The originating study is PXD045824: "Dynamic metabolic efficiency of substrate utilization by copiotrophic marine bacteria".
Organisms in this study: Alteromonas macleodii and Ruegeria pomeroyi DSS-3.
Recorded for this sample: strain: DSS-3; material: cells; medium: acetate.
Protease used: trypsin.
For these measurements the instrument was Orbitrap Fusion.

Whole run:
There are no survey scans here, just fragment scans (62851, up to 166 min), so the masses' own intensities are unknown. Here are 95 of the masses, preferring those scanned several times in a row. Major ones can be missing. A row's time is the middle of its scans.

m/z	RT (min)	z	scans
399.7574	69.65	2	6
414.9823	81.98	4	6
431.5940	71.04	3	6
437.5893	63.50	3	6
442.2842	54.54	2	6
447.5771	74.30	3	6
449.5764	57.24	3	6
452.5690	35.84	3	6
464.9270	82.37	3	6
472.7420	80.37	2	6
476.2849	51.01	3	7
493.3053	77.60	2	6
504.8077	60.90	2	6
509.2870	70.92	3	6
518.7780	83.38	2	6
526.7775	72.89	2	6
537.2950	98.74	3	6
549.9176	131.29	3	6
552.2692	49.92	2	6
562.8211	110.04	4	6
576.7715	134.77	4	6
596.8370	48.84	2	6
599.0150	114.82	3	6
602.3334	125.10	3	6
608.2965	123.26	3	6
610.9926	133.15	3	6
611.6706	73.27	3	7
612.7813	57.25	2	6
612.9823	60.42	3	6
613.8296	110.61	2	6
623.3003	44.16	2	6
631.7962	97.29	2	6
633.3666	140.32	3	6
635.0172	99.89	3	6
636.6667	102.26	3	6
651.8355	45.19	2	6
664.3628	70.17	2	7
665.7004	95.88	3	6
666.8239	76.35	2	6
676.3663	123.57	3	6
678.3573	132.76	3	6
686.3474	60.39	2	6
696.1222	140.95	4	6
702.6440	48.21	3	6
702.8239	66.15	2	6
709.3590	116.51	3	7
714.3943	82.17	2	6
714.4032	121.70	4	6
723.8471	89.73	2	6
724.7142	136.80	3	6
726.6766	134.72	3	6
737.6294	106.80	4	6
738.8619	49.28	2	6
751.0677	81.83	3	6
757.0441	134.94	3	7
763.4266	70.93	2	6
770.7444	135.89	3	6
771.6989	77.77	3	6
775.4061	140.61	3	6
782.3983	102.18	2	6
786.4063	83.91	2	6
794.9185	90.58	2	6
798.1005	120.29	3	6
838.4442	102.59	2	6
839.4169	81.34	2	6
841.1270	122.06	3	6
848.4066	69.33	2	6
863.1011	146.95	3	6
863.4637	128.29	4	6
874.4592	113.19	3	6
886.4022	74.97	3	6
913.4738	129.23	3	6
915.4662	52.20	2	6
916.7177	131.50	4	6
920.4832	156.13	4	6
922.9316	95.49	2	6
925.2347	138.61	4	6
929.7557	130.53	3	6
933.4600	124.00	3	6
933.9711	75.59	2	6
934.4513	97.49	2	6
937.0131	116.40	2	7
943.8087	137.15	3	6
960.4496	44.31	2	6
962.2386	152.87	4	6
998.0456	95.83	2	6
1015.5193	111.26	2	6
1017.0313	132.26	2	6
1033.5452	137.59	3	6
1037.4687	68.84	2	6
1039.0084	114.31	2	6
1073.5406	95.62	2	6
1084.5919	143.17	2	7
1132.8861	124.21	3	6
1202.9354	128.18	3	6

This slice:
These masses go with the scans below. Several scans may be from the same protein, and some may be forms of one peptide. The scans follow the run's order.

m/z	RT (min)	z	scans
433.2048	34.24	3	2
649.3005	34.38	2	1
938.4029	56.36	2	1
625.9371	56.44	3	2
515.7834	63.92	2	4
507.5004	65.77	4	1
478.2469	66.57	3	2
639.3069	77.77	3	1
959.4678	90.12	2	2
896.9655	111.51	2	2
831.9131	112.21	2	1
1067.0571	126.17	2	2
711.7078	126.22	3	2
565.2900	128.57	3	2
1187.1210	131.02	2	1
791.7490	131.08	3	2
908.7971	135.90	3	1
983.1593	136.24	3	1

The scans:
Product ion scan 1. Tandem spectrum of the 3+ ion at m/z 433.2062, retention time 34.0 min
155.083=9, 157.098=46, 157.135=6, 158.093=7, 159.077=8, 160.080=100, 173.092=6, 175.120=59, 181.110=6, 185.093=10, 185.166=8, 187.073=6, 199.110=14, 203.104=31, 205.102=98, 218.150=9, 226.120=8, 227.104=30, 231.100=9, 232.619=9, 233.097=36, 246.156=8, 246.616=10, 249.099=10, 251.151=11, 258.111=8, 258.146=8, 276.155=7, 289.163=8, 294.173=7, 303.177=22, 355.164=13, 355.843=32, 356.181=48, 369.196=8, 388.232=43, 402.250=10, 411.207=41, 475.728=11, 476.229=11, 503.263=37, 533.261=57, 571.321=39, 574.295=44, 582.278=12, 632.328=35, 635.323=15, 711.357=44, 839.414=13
Explained peaks:
205.102,a2+
175.120,y1+
533.261,y10++
356.181,y7++
711.357,y7+
574.295,y6+
388.232,y4+
411.207,y8-H2O++
503.263,y5+
233.097,b2+
355.843,y10+++
227.104,internal PE
199.110,internal TP
839.414,y8+
355.164,internal PEQ
476.229,y9-H2O++ isotope
475.728,y9-H2O++
159.077,internal AD-CO
246.156,y2+
258.111,internal EQ
158.093,y1-NH3+
187.073,internal AD
Putative IDs:
#1 MTPEQHADAAAR: good

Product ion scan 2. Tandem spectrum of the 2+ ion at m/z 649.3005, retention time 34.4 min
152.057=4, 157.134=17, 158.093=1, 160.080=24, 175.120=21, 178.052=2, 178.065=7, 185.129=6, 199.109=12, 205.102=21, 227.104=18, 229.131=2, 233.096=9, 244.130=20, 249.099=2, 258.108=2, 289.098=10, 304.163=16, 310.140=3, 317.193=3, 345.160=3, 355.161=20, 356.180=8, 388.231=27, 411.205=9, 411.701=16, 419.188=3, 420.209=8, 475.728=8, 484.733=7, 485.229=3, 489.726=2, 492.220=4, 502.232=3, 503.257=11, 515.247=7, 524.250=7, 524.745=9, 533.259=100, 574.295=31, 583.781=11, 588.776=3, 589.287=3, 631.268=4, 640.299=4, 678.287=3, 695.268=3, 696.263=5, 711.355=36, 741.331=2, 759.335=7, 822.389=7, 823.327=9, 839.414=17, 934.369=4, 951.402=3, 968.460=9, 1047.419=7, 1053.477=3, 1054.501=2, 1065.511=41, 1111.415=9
Same neutral mass as scan 1, at another charge and at about the same time. Shared peaks include that scan's y1+, y4+, y5+, y6+, y7+, y7++, y8+ and y10++.
Explained peaks:
533.259,y10++
1065.511,y10+
711.355,y7+
574.295,y6+
388.231,y4+
175.120,y1+
205.102,a2+
355.161,internal PEQ
227.104,internal PE
839.414,y8+
411.701,y8-NH3++
199.109,internal TP
583.781,y11++
503.257,y5+
411.205,y8-H2O++
968.460,y9+
524.745,y10-NH3++
233.096,b2+
420.209,y8++
356.180,y7++
475.728,y9-H2O++
822.389,y8-NH3+
484.733,y9++
524.250,y10-H2O++
492.220,internal PEQH
640.299,precursor-H2O++
317.193,y3+
678.287,internal PEQHAD
229.131,y2-NH3+
258.108,internal EQ
158.093,y1-NH3+
Putative IDs:
#1 MTPEQHADAAAR: firm
Probable second peptide in the scan: ALC[Carbamidomethyl]QQEM[Oxidation]DER, 2+, precursor 648.27. Ions: b2+ 185.129, y2+ 304.163, b3+ 345.160, y3+ 419.188, y5+ 695.268, y6+ 823.327, y8+ 1111.415

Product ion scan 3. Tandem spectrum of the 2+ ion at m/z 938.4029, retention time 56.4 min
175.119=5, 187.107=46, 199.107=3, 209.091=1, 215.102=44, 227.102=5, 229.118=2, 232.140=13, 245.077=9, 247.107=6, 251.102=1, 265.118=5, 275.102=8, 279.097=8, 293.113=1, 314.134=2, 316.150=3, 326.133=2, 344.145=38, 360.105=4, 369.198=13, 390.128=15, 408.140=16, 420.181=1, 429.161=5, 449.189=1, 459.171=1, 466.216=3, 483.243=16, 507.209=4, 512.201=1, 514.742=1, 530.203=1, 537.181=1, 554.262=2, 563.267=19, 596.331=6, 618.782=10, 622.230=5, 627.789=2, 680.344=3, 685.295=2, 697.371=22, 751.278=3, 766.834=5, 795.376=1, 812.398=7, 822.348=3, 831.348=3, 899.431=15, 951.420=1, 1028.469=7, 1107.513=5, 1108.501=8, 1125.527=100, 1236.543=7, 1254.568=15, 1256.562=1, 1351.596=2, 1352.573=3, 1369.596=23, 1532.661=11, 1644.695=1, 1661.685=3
Explained peaks:
1125.527,y10+
187.107,a2+
215.102,b2+
344.145,b3+
1369.596,y12+
697.371,y6+
563.267,y10++
408.140,internal EYD
483.243,y4+
899.431,y8+
1254.568,y11+
390.128,internal EYD-H2O
369.198,y3+
232.140,y2+
1532.661,y13+
618.782,y11-H2O++
245.077,internal DE
1108.501,y10-NH3+
279.097,internal YD
275.102,internal EY-H2O
1028.469,y9+
812.398,y7+
596.331,y5+
227.102,internal EP
175.119,y1+
766.834,y13++
622.230,b5+
1107.513,y10-H2O+
429.161,internal PESD
265.118,internal EY-CO
507.209,b4+
1661.685,y14+
199.107,internal EP-CO
466.216,y4-NH3+
822.348,y14-H2O++
1352.573,y12-NH3+
831.348,y14++
751.278,b6+
316.150,a3+
680.344,y6-NH3+
685.295,y12++
1351.596,y12-H2O+
229.118,internal VE
314.134,internal PES
554.262,y10-H2O++
326.133,b3-H2O+
627.789,y11++
514.742,y9++
251.102,internal YD-CO
795.376,y7-NH3+
293.113,internal EY
537.181,internal EYDE
209.091,internal EP-H2O
Putative IDs:
#1 DVEYDEPESDTINHGR: firm

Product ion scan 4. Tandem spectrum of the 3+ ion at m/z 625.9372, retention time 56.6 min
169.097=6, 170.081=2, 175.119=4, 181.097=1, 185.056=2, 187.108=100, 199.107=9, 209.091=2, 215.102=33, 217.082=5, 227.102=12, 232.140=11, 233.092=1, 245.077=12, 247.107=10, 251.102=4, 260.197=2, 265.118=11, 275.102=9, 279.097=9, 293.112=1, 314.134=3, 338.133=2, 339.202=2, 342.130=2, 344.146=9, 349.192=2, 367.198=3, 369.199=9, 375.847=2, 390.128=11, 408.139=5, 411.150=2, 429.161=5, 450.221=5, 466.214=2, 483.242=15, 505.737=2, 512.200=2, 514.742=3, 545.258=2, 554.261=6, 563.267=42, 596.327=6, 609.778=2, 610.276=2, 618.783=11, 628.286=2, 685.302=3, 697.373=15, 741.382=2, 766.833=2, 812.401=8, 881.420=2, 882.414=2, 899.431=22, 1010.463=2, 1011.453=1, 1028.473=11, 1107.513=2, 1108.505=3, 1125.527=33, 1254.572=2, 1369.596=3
The same neutral mass as scan 3, at another charge and at about the same time. Shared peaks include that scan's y9+, y9++, y10+, y10++, y11+, y12+, y12++ and y13++.
Explained peaks:
187.108,a2+
563.267,y10++
1125.527,y10+
215.102,b2+
899.431,y8+
483.242,y4+
697.373,y6+
227.102,internal EP
245.077,internal DE
390.128,internal EYD-H2O
618.783,y11-H2O++
1028.473,y9+
232.140,y2+
265.118,internal EY-CO
369.199,y3+
279.097,internal YD
275.102,internal EY-H2O
199.107,internal EP-CO
344.146,b3+
812.401,y7+
554.261,y10-H2O++
596.327,y5+
429.161,internal PESD
408.139,internal EYD
450.221,y8++
217.082,internal ES
251.102,internal YD-CO
175.119,y1+
314.134,internal PES
1369.596,y12+
1108.505,y10-NH3+
514.742,y9++
685.302,y12++
766.833,y13++
1254.572,y11+
209.091,internal EP-H2O
349.192,y6++
466.214,y4-NH3+
1107.513,y10-H2O+
1010.463,y9-H2O+
342.130,internal DEP
505.737,y9-H2O++
881.420,y8-H2O+
293.112,internal EY
1011.453,y9-NH3+
Putative IDs:
#1 DVEYDEPESDTINHGR: firm

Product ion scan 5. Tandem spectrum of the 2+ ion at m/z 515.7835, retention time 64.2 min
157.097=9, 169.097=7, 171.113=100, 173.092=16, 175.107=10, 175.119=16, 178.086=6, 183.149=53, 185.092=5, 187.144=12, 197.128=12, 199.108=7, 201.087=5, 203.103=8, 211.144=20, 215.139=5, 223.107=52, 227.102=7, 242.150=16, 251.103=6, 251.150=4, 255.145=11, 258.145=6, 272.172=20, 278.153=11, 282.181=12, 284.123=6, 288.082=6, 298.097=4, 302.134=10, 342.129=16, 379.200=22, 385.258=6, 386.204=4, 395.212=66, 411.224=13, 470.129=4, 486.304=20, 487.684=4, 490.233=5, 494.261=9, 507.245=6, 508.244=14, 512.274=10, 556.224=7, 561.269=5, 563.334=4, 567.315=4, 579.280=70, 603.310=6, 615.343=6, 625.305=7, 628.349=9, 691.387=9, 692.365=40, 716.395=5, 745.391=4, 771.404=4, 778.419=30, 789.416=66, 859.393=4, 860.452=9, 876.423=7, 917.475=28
Explained peaks:
171.113,b2+
579.280,y5+
789.416,y7+
395.212,y7++
183.149,internal PI-CO
692.365,y6+
917.475,y9+
379.200,y3+
211.144,internal PI
242.150,b3+
173.092,internal AE-CO
508.244,y4+
411.224,internal PIAE
282.181,internal API
278.153,y2+
512.274,internal PIAET
302.134,internal AET
860.452,y8+
169.097,internal AP
284.123,internal AET-H2O
201.087,internal AE
490.233,y4-H2O+
561.269,y5-H2O+
386.204,y7-H2O++
771.404,y7-H2O+
Putative IDs:
#1 LGAPIAETMK: firm

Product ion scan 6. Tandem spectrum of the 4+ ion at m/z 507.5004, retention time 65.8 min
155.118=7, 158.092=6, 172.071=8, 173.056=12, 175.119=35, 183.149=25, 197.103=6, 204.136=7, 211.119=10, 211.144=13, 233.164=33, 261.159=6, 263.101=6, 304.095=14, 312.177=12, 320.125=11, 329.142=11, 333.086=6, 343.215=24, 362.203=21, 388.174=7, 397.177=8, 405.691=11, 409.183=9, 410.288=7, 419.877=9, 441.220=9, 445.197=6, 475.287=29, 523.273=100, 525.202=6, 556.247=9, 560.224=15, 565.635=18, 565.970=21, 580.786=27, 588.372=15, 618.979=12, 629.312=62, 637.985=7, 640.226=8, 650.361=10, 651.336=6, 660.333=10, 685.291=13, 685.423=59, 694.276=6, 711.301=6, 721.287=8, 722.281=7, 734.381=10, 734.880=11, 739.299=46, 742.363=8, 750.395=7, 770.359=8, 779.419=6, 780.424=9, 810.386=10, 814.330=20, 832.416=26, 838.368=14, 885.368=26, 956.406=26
Explained peaks:
523.273,y9++
629.312,y11++
175.119,y1+
580.786,y10++
832.416,y7+
565.970,y15+++ isotope
565.635,y15+++
560.224,b5+
173.056,b2+
618.979,y16+++
734.880,y13++ isotope
329.142,b6++
734.381,y13++
419.877,y11+++
742.363,a7+
770.359,b7+
388.174,internal C[Carbamidomethyl]AR
637.985,y17+++
333.086,b3+
445.197,internal GC[Carbamidomethyl]AR
158.092,y1-NH3+
Putative IDs:
#1 DGC[Carbamidomethyl]ARPLPDGRPGC[Carbamidomethyl]VLMR: firm
Probable second peptide in the scan: VDGHTDNVPLLGTGK, 3+, precursor 508.27. Ions: y2+ 204.136, y4+ 362.203, b4+ 409.183, y5+ 475.287, y6+ 588.372, y7+ 685.423, b7+ 739.299, b8+ 838.368

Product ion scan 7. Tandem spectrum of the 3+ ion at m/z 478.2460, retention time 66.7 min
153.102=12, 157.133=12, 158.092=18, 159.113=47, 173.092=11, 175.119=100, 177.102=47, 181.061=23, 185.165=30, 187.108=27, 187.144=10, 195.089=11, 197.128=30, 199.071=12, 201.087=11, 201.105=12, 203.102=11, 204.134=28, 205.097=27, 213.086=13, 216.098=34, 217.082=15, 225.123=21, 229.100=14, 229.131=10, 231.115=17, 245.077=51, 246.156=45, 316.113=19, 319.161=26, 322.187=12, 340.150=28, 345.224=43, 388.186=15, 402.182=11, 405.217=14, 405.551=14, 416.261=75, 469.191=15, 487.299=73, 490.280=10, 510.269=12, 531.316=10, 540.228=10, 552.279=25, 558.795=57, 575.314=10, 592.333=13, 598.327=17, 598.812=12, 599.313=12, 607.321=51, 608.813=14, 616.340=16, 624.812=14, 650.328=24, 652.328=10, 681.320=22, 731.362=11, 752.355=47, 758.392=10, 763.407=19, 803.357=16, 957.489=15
Explained peaks: no assignments
Putative IDs: no reliable match

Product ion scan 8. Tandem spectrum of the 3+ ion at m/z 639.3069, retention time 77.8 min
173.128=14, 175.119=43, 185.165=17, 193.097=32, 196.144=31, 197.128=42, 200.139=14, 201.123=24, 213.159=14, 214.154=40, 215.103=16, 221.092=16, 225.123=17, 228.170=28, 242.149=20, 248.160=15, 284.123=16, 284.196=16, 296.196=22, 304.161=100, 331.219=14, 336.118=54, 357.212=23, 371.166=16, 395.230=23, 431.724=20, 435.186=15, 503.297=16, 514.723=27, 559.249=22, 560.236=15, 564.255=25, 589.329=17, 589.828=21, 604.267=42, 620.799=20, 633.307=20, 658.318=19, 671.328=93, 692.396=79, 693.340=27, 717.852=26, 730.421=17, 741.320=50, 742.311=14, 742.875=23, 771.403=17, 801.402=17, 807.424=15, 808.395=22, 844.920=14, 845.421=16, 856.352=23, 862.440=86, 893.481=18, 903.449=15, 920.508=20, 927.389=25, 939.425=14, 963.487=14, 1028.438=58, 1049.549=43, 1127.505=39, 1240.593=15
Explained peaks:
304.161,y2+
1028.438,y9+
336.118,internal GYD
741.320,y6+
175.119,y1+
604.267,y5+
214.154,a2+
1127.505,y10+
514.723,y9++
564.255,y10++
927.389,y8+
856.352,y7+
559.249,b5-H2O+
620.799,y11++
242.149,b2+
633.307,precursor-H2O+++
658.318,b6-H2O+
225.123,b2-NH3+
771.403,b7-H2O+
371.166,y6++
560.236,b5-NH3+
435.186,internal GYDV
1240.593,y11+
Putative IDs:
#1 QLGYDVIVTADHGQDER: firm

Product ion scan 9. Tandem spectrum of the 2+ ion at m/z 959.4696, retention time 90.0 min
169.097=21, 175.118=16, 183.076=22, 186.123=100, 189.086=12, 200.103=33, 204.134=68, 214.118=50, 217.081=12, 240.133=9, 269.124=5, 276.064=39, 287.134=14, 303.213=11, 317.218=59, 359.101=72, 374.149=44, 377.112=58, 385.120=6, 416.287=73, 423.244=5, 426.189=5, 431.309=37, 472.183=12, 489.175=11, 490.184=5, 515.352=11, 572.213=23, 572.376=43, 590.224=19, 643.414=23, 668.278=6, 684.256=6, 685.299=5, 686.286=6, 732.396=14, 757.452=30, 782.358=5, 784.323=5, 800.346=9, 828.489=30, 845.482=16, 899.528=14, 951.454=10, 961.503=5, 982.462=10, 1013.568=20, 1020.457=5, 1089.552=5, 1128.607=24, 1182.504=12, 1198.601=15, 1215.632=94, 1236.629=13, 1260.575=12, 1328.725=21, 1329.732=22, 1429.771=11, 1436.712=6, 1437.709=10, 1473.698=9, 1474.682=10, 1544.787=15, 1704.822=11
Explained peaks:
186.123,a2+
1215.632,y13+
416.287,y4+
359.101,internal C[Carbamidomethyl]DT-H2O
204.134,y2+
317.218,y3+
377.112,internal C[Carbamidomethyl]DT
214.118,b2+
374.149,b3+
572.376,y6+
276.064,internal C[Carbamidomethyl]D
757.452,y8+
828.489,y9+
1128.607,y12+
643.414,y7+
572.213,b5-H2O+
1329.732,y14+ isotope
1328.725,y14+
1013.568,y11+
590.224,b5+
1198.601,y13-NH3+
1544.787,y16+
899.528,y10+
217.081,internal DT
189.086,internal DT-CO
1704.822,y17+
1429.771,y15+
489.175,b4+
515.352,y5+
686.286,b6-NH3+
685.299,b6-H2O+
Putative IDs:
#1 NVC[Carbamidomethyl]DTISDNAANAGVVLGK: firm
Probable second peptide in the scan: AQSEGGDDEPAAADARPSDDDIVDAEFEDLGEDKRK, 4+, precursor 959.17. Ions: b2+ 200.103, b3+ 287.134, y2+ 303.213, y3+ 431.309, y6+ 732.396, y7+ 845.482, y9+ 1089.552, y10+ 1236.629

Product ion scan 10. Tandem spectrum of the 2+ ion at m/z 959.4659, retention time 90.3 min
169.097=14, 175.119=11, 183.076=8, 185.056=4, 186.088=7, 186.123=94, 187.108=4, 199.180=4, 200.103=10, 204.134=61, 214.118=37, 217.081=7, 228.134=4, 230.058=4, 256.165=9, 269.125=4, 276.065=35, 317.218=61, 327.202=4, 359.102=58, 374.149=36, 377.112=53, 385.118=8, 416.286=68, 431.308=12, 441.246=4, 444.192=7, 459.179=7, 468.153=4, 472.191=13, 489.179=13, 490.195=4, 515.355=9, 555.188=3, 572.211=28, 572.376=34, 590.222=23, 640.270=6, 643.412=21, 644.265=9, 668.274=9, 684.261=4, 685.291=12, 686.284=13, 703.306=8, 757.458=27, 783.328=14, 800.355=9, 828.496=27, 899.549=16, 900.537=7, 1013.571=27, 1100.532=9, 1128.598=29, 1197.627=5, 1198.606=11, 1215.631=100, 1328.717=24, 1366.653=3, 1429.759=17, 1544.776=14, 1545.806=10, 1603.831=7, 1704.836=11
Same precursor as scan 9 and at about the same time. Recurring here: scan 9's y8+, y9+, y11+, y12+, y13+, y14+, y15+ and y16+.
Explained peaks:
1215.631,y13+
186.123,a2+
416.286,y4+
317.218,y3+
204.134,y2+
359.102,internal C[Carbamidomethyl]DT-H2O
377.112,internal C[Carbamidomethyl]DT
214.118,b2+
374.149,b3+
276.065,internal C[Carbamidomethyl]D
572.376,y6+
1128.598,y12+
572.211,b5-H2O+
757.458,y8+
1013.571,y11+
828.496,y9+
1328.717,y14+
590.222,b5+
643.412,y7+
1429.759,y15+
1544.776,y16+
686.284,b6-NH3+
489.179,b4+
685.291,b6-H2O+
1198.606,y13-NH3+
256.165,internal GVV
515.355,y5+
703.306,b6+
186.088,internal NA
217.081,internal DT
1197.627,y13-H2O+
327.202,internal AGVV
228.134,internal AGV
490.195,internal C[Carbamidomethyl]DTI
187.108,y2-NH3+
Putative IDs:
#1 NVC[Carbamidomethyl]DTISDNAANAGVVLGK: firm

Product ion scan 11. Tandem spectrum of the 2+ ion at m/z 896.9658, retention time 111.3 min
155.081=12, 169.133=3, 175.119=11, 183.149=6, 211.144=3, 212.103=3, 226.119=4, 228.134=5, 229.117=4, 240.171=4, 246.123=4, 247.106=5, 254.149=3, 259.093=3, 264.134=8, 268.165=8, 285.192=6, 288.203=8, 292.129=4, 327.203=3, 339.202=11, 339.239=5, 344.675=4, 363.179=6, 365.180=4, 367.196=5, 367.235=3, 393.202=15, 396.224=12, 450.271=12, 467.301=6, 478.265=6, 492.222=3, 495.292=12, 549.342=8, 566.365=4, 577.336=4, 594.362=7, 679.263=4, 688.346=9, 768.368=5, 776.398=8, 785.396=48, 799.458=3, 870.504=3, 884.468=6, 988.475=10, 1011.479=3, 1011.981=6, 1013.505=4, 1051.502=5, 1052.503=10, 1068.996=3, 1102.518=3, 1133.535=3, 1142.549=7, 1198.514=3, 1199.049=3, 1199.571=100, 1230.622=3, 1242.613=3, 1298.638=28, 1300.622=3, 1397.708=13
Explained peaks:
1199.571,y10+
1298.638,y11+
1397.708,y12+
396.224,b4+
495.292,b5+
155.081,b2+
339.202,internal PLQ
175.119,y1+
988.475,y8+
776.398,y6+
268.165,b3+
288.203,y2+
594.362,b6+
183.149,internal PL-CO
478.265,b5-NH3+
228.134,internal QV
566.365,a6+
240.171,a3+
577.336,b6-NH3+
229.117,internal EV
1102.518,y9+
327.203,internal QVV
211.144,internal PL
212.103,internal PN
Putative IDs:
#1 GPLQVVPNPDEVMEIR: firm

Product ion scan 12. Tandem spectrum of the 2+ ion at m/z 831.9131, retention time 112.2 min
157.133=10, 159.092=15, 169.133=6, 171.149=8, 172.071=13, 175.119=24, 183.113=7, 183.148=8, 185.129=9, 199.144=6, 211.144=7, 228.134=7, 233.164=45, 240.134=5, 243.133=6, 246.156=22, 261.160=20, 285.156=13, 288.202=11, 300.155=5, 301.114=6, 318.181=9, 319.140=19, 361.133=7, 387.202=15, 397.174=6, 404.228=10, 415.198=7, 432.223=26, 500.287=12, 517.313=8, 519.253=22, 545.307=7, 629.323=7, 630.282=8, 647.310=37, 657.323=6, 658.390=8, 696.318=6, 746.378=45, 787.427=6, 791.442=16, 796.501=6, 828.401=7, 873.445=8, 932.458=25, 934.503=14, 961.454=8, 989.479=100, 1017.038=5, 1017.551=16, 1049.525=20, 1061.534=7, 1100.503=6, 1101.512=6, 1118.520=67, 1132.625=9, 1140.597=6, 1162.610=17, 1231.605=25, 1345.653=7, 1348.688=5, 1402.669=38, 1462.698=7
Explained peaks:
989.479,y9+
1118.520,y10+
746.378,y7+
233.164,a2+
1402.669,y13+
647.310,y6+
432.223,b4+
1231.605,b11+
932.458,y8+
175.119,y1+
246.156,y2+
519.253,y5+
261.160,b2+
319.140,internal FGN
159.092,imm(W)
285.156,internal GNL
172.071,internal GN
404.228,a4+
318.181,b3+
517.313,a5+
630.282,y6-NH3+
1345.653,y12+
228.134,internal NL
415.198,b4-NH3+
545.307,b5+
243.133,internal LE
1101.512,y10-H2O+ isotope
1100.503,y10-H2O+
657.323,b6-NH3+
300.155,internal LEG
Putative IDs:
#1 LFGNLEGWVQSGEAR: firm

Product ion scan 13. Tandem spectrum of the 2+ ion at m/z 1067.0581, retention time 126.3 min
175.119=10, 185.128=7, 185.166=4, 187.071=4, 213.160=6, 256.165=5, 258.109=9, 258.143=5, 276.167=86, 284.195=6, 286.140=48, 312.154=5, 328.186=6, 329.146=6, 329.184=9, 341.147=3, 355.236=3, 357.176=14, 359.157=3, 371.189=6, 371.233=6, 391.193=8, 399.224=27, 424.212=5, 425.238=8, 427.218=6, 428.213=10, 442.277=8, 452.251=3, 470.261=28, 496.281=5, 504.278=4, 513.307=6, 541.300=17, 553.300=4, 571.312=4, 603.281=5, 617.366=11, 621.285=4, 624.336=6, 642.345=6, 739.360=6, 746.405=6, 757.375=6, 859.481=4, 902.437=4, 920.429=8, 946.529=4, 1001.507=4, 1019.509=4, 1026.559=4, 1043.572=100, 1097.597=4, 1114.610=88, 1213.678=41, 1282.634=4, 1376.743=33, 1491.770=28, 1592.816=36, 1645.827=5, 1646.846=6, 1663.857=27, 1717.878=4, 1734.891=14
Explained peaks:
1043.572,y9+
1114.610,y10+
276.167,y2+
286.140,b3+
1213.678,y11+
1592.816,y14+
1376.743,y12+
470.261,b5+
1491.770,y13+
399.224,b4+
1663.857,y15+
541.300,b6+
1734.891,y16+
617.366,y5+
175.119,y1+
391.193,y3+
920.429,b9+
185.128,internal LA
757.375,b8+
213.160,internal VL
284.195,internal VLA
427.218,internal PSLE
513.307,a6+
642.345,b7+
746.405,y6+
328.186,internal DVL
624.336,b7-H2O+
739.360,b8-H2O+
256.165,internal LAA
258.143,a3+
946.529,y8+
187.071,b2+
185.166,internal VL-CO
504.278,y4+
1717.878,y16-NH3+
859.481,y7+
1019.509,b10+
452.251,b5-H2O+
355.236,internal VLAA
359.157,internal AATD
Putative IDs:
#1 ADVLAATDYVAPSLEILDTR: firm

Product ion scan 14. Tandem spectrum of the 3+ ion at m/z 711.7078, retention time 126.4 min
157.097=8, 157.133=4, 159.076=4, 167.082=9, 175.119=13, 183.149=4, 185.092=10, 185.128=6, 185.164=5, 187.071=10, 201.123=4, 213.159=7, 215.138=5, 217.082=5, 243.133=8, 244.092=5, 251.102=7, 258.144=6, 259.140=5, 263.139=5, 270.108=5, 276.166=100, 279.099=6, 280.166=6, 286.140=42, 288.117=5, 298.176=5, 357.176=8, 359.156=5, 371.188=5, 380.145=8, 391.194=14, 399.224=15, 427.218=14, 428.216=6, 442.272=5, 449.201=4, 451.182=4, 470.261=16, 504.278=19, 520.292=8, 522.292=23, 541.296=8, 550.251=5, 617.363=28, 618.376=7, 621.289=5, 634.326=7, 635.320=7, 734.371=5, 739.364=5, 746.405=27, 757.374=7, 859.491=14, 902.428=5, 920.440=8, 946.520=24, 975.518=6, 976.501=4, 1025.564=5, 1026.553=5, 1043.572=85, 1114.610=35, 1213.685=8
Same neutral mass as scan 13, in a different charge state and at about the same time. Recurring here: scan 13's y4+, y5+, y6+, y7+, y8+, y9+, y10+ and y11+.
Explained peaks:
276.166,y2+
1043.572,y9+
286.140,b3+
1114.610,y10+
617.363,y5+
746.405,y6+
946.520,y8+
522.292,y9++
504.278,y4+
470.261,b5+
399.224,b4+
427.218,internal PSLE
391.194,y3+
859.491,y7+
175.119,y1+
185.092,internal PS
187.071,b2+
167.082,internal PS-H2O
920.440,b9+
157.097,internal PS-CO
380.145,internal TDY
541.296,b6+
1213.685,y11+
243.133,internal LE
757.374,b8+
251.102,internal DY-CO
213.159,internal VL
258.144,a3+
185.128,internal LA
279.099,internal DY
280.166,internal PSL-H2O
739.364,b8-H2O+
217.082,internal TD
359.156,internal AATD
259.140,y2-NH3+
263.139,internal YV
1025.564,y9-H2O+
288.117,internal ATD
270.108,internal ATD-H2O
215.138,internal LE-CO
1026.553,y9-NH3+
298.176,internal PSL
902.428,b9-H2O+
185.164,internal VL-CO
449.201,internal DYVA
451.182,internal ATDY
201.123,internal SL
157.133,internal LA-CO
159.076,a2+
Putative IDs:
#1 ADVLAATDYVAPSLEILDTR: firm

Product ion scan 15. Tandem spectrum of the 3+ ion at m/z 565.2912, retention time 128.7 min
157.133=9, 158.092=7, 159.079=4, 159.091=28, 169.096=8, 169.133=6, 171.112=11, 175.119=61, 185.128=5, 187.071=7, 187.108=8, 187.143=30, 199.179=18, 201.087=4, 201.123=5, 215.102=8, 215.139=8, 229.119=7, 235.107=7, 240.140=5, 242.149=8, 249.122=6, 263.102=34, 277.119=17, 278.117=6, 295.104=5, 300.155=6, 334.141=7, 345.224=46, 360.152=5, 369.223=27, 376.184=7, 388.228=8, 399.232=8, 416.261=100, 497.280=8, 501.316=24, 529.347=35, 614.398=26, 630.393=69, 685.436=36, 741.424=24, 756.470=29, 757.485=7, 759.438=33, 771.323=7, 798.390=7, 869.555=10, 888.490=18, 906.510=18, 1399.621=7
Explained peaks:
416.261,y4+
630.393,y6+
175.119,y1+
345.224,y3+
529.347,y5+
759.438,y7+
187.143,internal TI-CO
741.424,y7-H2O+
888.490,y8-H2O+
906.510,y8+
277.119,internal FE
171.112,internal GL
157.133,internal IA-CO
215.102,b2+
187.108,a2+
215.139,internal TI
242.149,internal IAG
399.232,y4-NH3+
158.092,y1-NH3+
249.122,internal FE-CO
185.128,internal IA
Putative IDs:
#1 VDMNGTGLFETIAGLR: firm

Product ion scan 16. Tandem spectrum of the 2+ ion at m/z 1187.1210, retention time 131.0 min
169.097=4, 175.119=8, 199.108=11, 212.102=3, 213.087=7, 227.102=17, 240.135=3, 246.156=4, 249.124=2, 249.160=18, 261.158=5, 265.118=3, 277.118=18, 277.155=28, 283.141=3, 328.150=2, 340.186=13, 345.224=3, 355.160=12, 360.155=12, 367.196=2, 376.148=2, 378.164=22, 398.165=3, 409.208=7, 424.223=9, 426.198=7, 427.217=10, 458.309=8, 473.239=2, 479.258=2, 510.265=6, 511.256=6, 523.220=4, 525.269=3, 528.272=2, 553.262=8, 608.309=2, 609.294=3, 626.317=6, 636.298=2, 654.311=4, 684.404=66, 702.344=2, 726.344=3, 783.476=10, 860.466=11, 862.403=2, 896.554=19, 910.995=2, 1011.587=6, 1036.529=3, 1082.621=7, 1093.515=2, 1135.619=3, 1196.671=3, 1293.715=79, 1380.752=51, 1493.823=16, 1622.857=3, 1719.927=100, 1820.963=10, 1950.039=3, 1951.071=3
Explained peaks:
1719.927,y16+
1293.715,y12+
684.404,y6+
1380.752,y13+
277.155,b2+
378.164,internal FET
896.554,y8+
249.160,a2+
277.118,internal FE
227.102,internal PE
1493.823,y14+
340.186,internal PEL
360.155,internal FET-H2O
860.466,y16++
199.108,internal TP
783.476,y7+
1820.963,y17+
427.217,internal PELS
424.223,b3+
553.262,b4+
175.119,y1+
458.309,y4+
1082.621,y10+
626.317,a5+
1011.587,y9+
261.158,internal LF
246.156,y2+
654.311,b5+
1950.039,y18+
1622.857,y15+
525.269,a4+
283.141,internal PNA
345.224,y3+
1196.671,y11+
212.102,internal PN
398.165,internal PNAD
910.995,y17++
328.150,internal ETP
636.298,b5-H2O+
862.403,b7-H2O+
249.124,internal FE-CO
Putative IDs:
#1 YLFETPELSPNADLVPELVAR: firm

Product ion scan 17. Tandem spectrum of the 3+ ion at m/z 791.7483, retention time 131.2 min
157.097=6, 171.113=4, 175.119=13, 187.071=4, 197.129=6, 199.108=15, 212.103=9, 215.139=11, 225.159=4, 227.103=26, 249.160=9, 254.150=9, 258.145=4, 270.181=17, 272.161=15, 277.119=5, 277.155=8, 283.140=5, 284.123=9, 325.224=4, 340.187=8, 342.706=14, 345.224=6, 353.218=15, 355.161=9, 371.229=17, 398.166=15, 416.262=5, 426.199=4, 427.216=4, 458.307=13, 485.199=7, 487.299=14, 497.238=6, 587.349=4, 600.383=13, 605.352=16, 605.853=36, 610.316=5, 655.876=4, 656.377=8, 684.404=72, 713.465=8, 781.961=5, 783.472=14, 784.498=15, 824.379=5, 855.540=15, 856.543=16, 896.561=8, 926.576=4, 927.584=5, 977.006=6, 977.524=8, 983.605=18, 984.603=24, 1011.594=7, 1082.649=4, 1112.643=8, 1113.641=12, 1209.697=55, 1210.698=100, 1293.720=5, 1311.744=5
Same neutral mass as scan 16, in a different charge state and at about the same time. Recurring here: that scan's b2+, y1+, y3+, y4+, y6+, y7+, y8+ and y12+.
Explained peaks:
684.404,y6+
398.166,internal PNAD
783.472,y7+
342.706,y6++
458.307,y4+
175.119,y1+
249.160,a2+
340.187,internal PEL
896.561,y8+
277.155,b2+
345.224,y3+
610.316,internal PNADLV
283.140,internal PNA
1293.720,y12+
427.216,internal PELS
587.349,y5+
Putative IDs:
#1 YLFETPELSPNADLVPELVAR: firm
Probable second peptide in the scan: VGLTPEGAAALIAAGLR, 2+, precursor 790.46. Ions: b2+ 157.097, b3+ 270.181, b4+ 371.229, y4+ 416.262, y5+ 487.299, y6+ 600.383, y7+ 713.465, y9+ 855.540, y10+ 926.576, y11+ 983.605, y12+ 1112.643, y13+ 1209.697

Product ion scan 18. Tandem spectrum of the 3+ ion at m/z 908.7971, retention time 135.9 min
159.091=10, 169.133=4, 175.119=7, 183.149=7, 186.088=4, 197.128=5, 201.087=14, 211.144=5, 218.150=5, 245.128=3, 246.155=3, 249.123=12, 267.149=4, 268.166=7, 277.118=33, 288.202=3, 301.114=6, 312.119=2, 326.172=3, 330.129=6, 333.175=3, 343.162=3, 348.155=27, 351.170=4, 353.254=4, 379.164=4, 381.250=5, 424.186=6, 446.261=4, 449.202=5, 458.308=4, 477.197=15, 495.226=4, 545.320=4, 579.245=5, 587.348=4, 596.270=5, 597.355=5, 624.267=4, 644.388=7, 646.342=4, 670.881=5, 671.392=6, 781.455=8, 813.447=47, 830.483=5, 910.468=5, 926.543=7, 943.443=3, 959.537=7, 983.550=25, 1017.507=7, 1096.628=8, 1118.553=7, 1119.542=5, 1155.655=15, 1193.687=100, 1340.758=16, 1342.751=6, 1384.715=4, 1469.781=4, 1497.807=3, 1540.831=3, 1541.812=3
Explained peaks:
1155.655,y10+
159.091,imm(W)
175.119,y1+
959.537,y8+
644.388,y5+
301.114,b3+
830.483,y7+
545.320,y4+
1384.715,y12+
186.088,internal GAG
246.155,y2+
943.443,b9+
1497.807,y13+
343.162,internal LND
326.172,internal PVE
Putative IDs:
#1 NGEIEETGLGAGVLNDPVESVVWLAR: good
Probable second peptide in the scan: FEAEFPLGLPEELGLR, 2+, precursor 908.98. Ions: b2+ 277.118, y2+ 288.202, b3+ 348.155, y4+ 458.308, b4+ 477.197, y5+ 587.348, b5+ 624.267, y7+ 813.447, y9+ 983.550, y11+ 1193.687, y12+ 1340.758, y14+ 1540.831

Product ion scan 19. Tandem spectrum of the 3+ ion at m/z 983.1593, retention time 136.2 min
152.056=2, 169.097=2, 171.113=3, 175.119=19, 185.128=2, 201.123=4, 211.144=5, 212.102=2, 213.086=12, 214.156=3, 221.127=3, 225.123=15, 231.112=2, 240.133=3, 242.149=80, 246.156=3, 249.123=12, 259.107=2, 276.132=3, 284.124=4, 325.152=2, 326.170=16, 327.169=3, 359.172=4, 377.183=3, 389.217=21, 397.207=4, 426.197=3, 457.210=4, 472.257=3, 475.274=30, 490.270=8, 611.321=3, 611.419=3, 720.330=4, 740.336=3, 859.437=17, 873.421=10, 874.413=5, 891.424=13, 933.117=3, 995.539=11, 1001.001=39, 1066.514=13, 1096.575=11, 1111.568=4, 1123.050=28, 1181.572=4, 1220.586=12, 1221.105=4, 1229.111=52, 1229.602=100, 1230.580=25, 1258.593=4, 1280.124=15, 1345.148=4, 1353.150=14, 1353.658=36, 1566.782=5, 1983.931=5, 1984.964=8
Explained peaks: no assignments
Putative IDs: unidentified

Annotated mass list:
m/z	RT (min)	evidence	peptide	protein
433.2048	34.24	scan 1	MTPEQHADAAAR	2-oxo-hepta-3-ene-1,7-dioic acid hydratase, putative (Q5LLJ4)
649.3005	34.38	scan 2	MTPEQHADAAAR	2-oxo-hepta-3-ene-1,7-dioic acid hydratase, putative (Q5LLJ4)
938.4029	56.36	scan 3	DVEYDEPESDTINHGR	Type I phosphodiesterase/nucleotide pyrophosphatase family protein (Q5LP50)
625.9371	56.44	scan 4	DVEYDEPESDTINHGR	Type I phosphodiesterase/nucleotide pyrophosphatase family protein (Q5LP50)
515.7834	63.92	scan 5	LGAPIAETMK	Type I phosphodiesterase/nucleotide pyrophosphatase family protein (Q5LP50)
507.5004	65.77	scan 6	DGC[Carbamidomethyl]ARPLPDGRPGC[Carbamidomethyl]VLMR	Membrane protein, putative (Q5LPV0)
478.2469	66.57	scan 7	no label	-
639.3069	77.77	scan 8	QLGYDVIVTADHGQDER	Type I phosphodiesterase/nucleotide pyrophosphatase family protein (Q5LP50)
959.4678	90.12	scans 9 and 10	NVC[Carbamidomethyl]DTISDNAANAGVVLGK	2-oxo-hepta-3-ene-1,7-dioic acid hydratase, putative (Q5LLJ4)
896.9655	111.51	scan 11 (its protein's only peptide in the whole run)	GPLQVVPNPDEVMEIR	idi (rests on one peptide)
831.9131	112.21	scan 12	LFGNLEGWVQSGEAR	Type I phosphodiesterase/nucleotide pyrophosphatase family protein (Q5LP50)
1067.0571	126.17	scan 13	ADVLAATDYVAPSLEILDTR	2-oxo-hepta-3-ene-1,7-dioic acid hydratase, putative (Q5LLJ4)
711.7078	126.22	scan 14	ADVLAATDYVAPSLEILDTR	2-oxo-hepta-3-ene-1,7-dioic acid hydratase, putative (Q5LLJ4)
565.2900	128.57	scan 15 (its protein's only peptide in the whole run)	VDMNGTGLFETIAGLR	Major tail protein, TP901-1 family (Q5LR73) (rests on one peptide)
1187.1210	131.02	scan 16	YLFETPELSPNADLVPELVAR	Membrane protein, putative (Q5LPV0)
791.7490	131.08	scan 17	YLFETPELSPNADLVPELVAR	Membrane protein, putative (Q5LPV0)
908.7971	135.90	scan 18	NGEIEETGLGAGVLNDPVESVVWLAR	2-oxo-hepta-3-ene-1,7-dioic acid hydratase, putative (Q5LLJ4)
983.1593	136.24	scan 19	no label	-

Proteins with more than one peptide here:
- Scans 1, 2, 9, 10, 13, 14 and 18: 4 peptides of 2-oxo-hepta-3-ene-1,7-dioic acid hydratase, putative (SPOA0024, Q5LLJ4). These scans cover residues 1-12, 124-143, 156-174 and 194-219 of its 266 residues.
- Scans 3, 4, 5, 8 and 12: 4 peptides of Type I phosphodiesterase/nucleotide pyrophosphatase family protein (SPO3000, Q5LP50). These scans cover residues 54-68, 145-160, 237-253 and 296-305 of its 311 residues.
- Scans 6, 16 and 17: 2 peptides of Membrane protein, putative (SPO2749, Q5LPV0). These scans cover residues 439-459 and 487-504 of its 591 residues.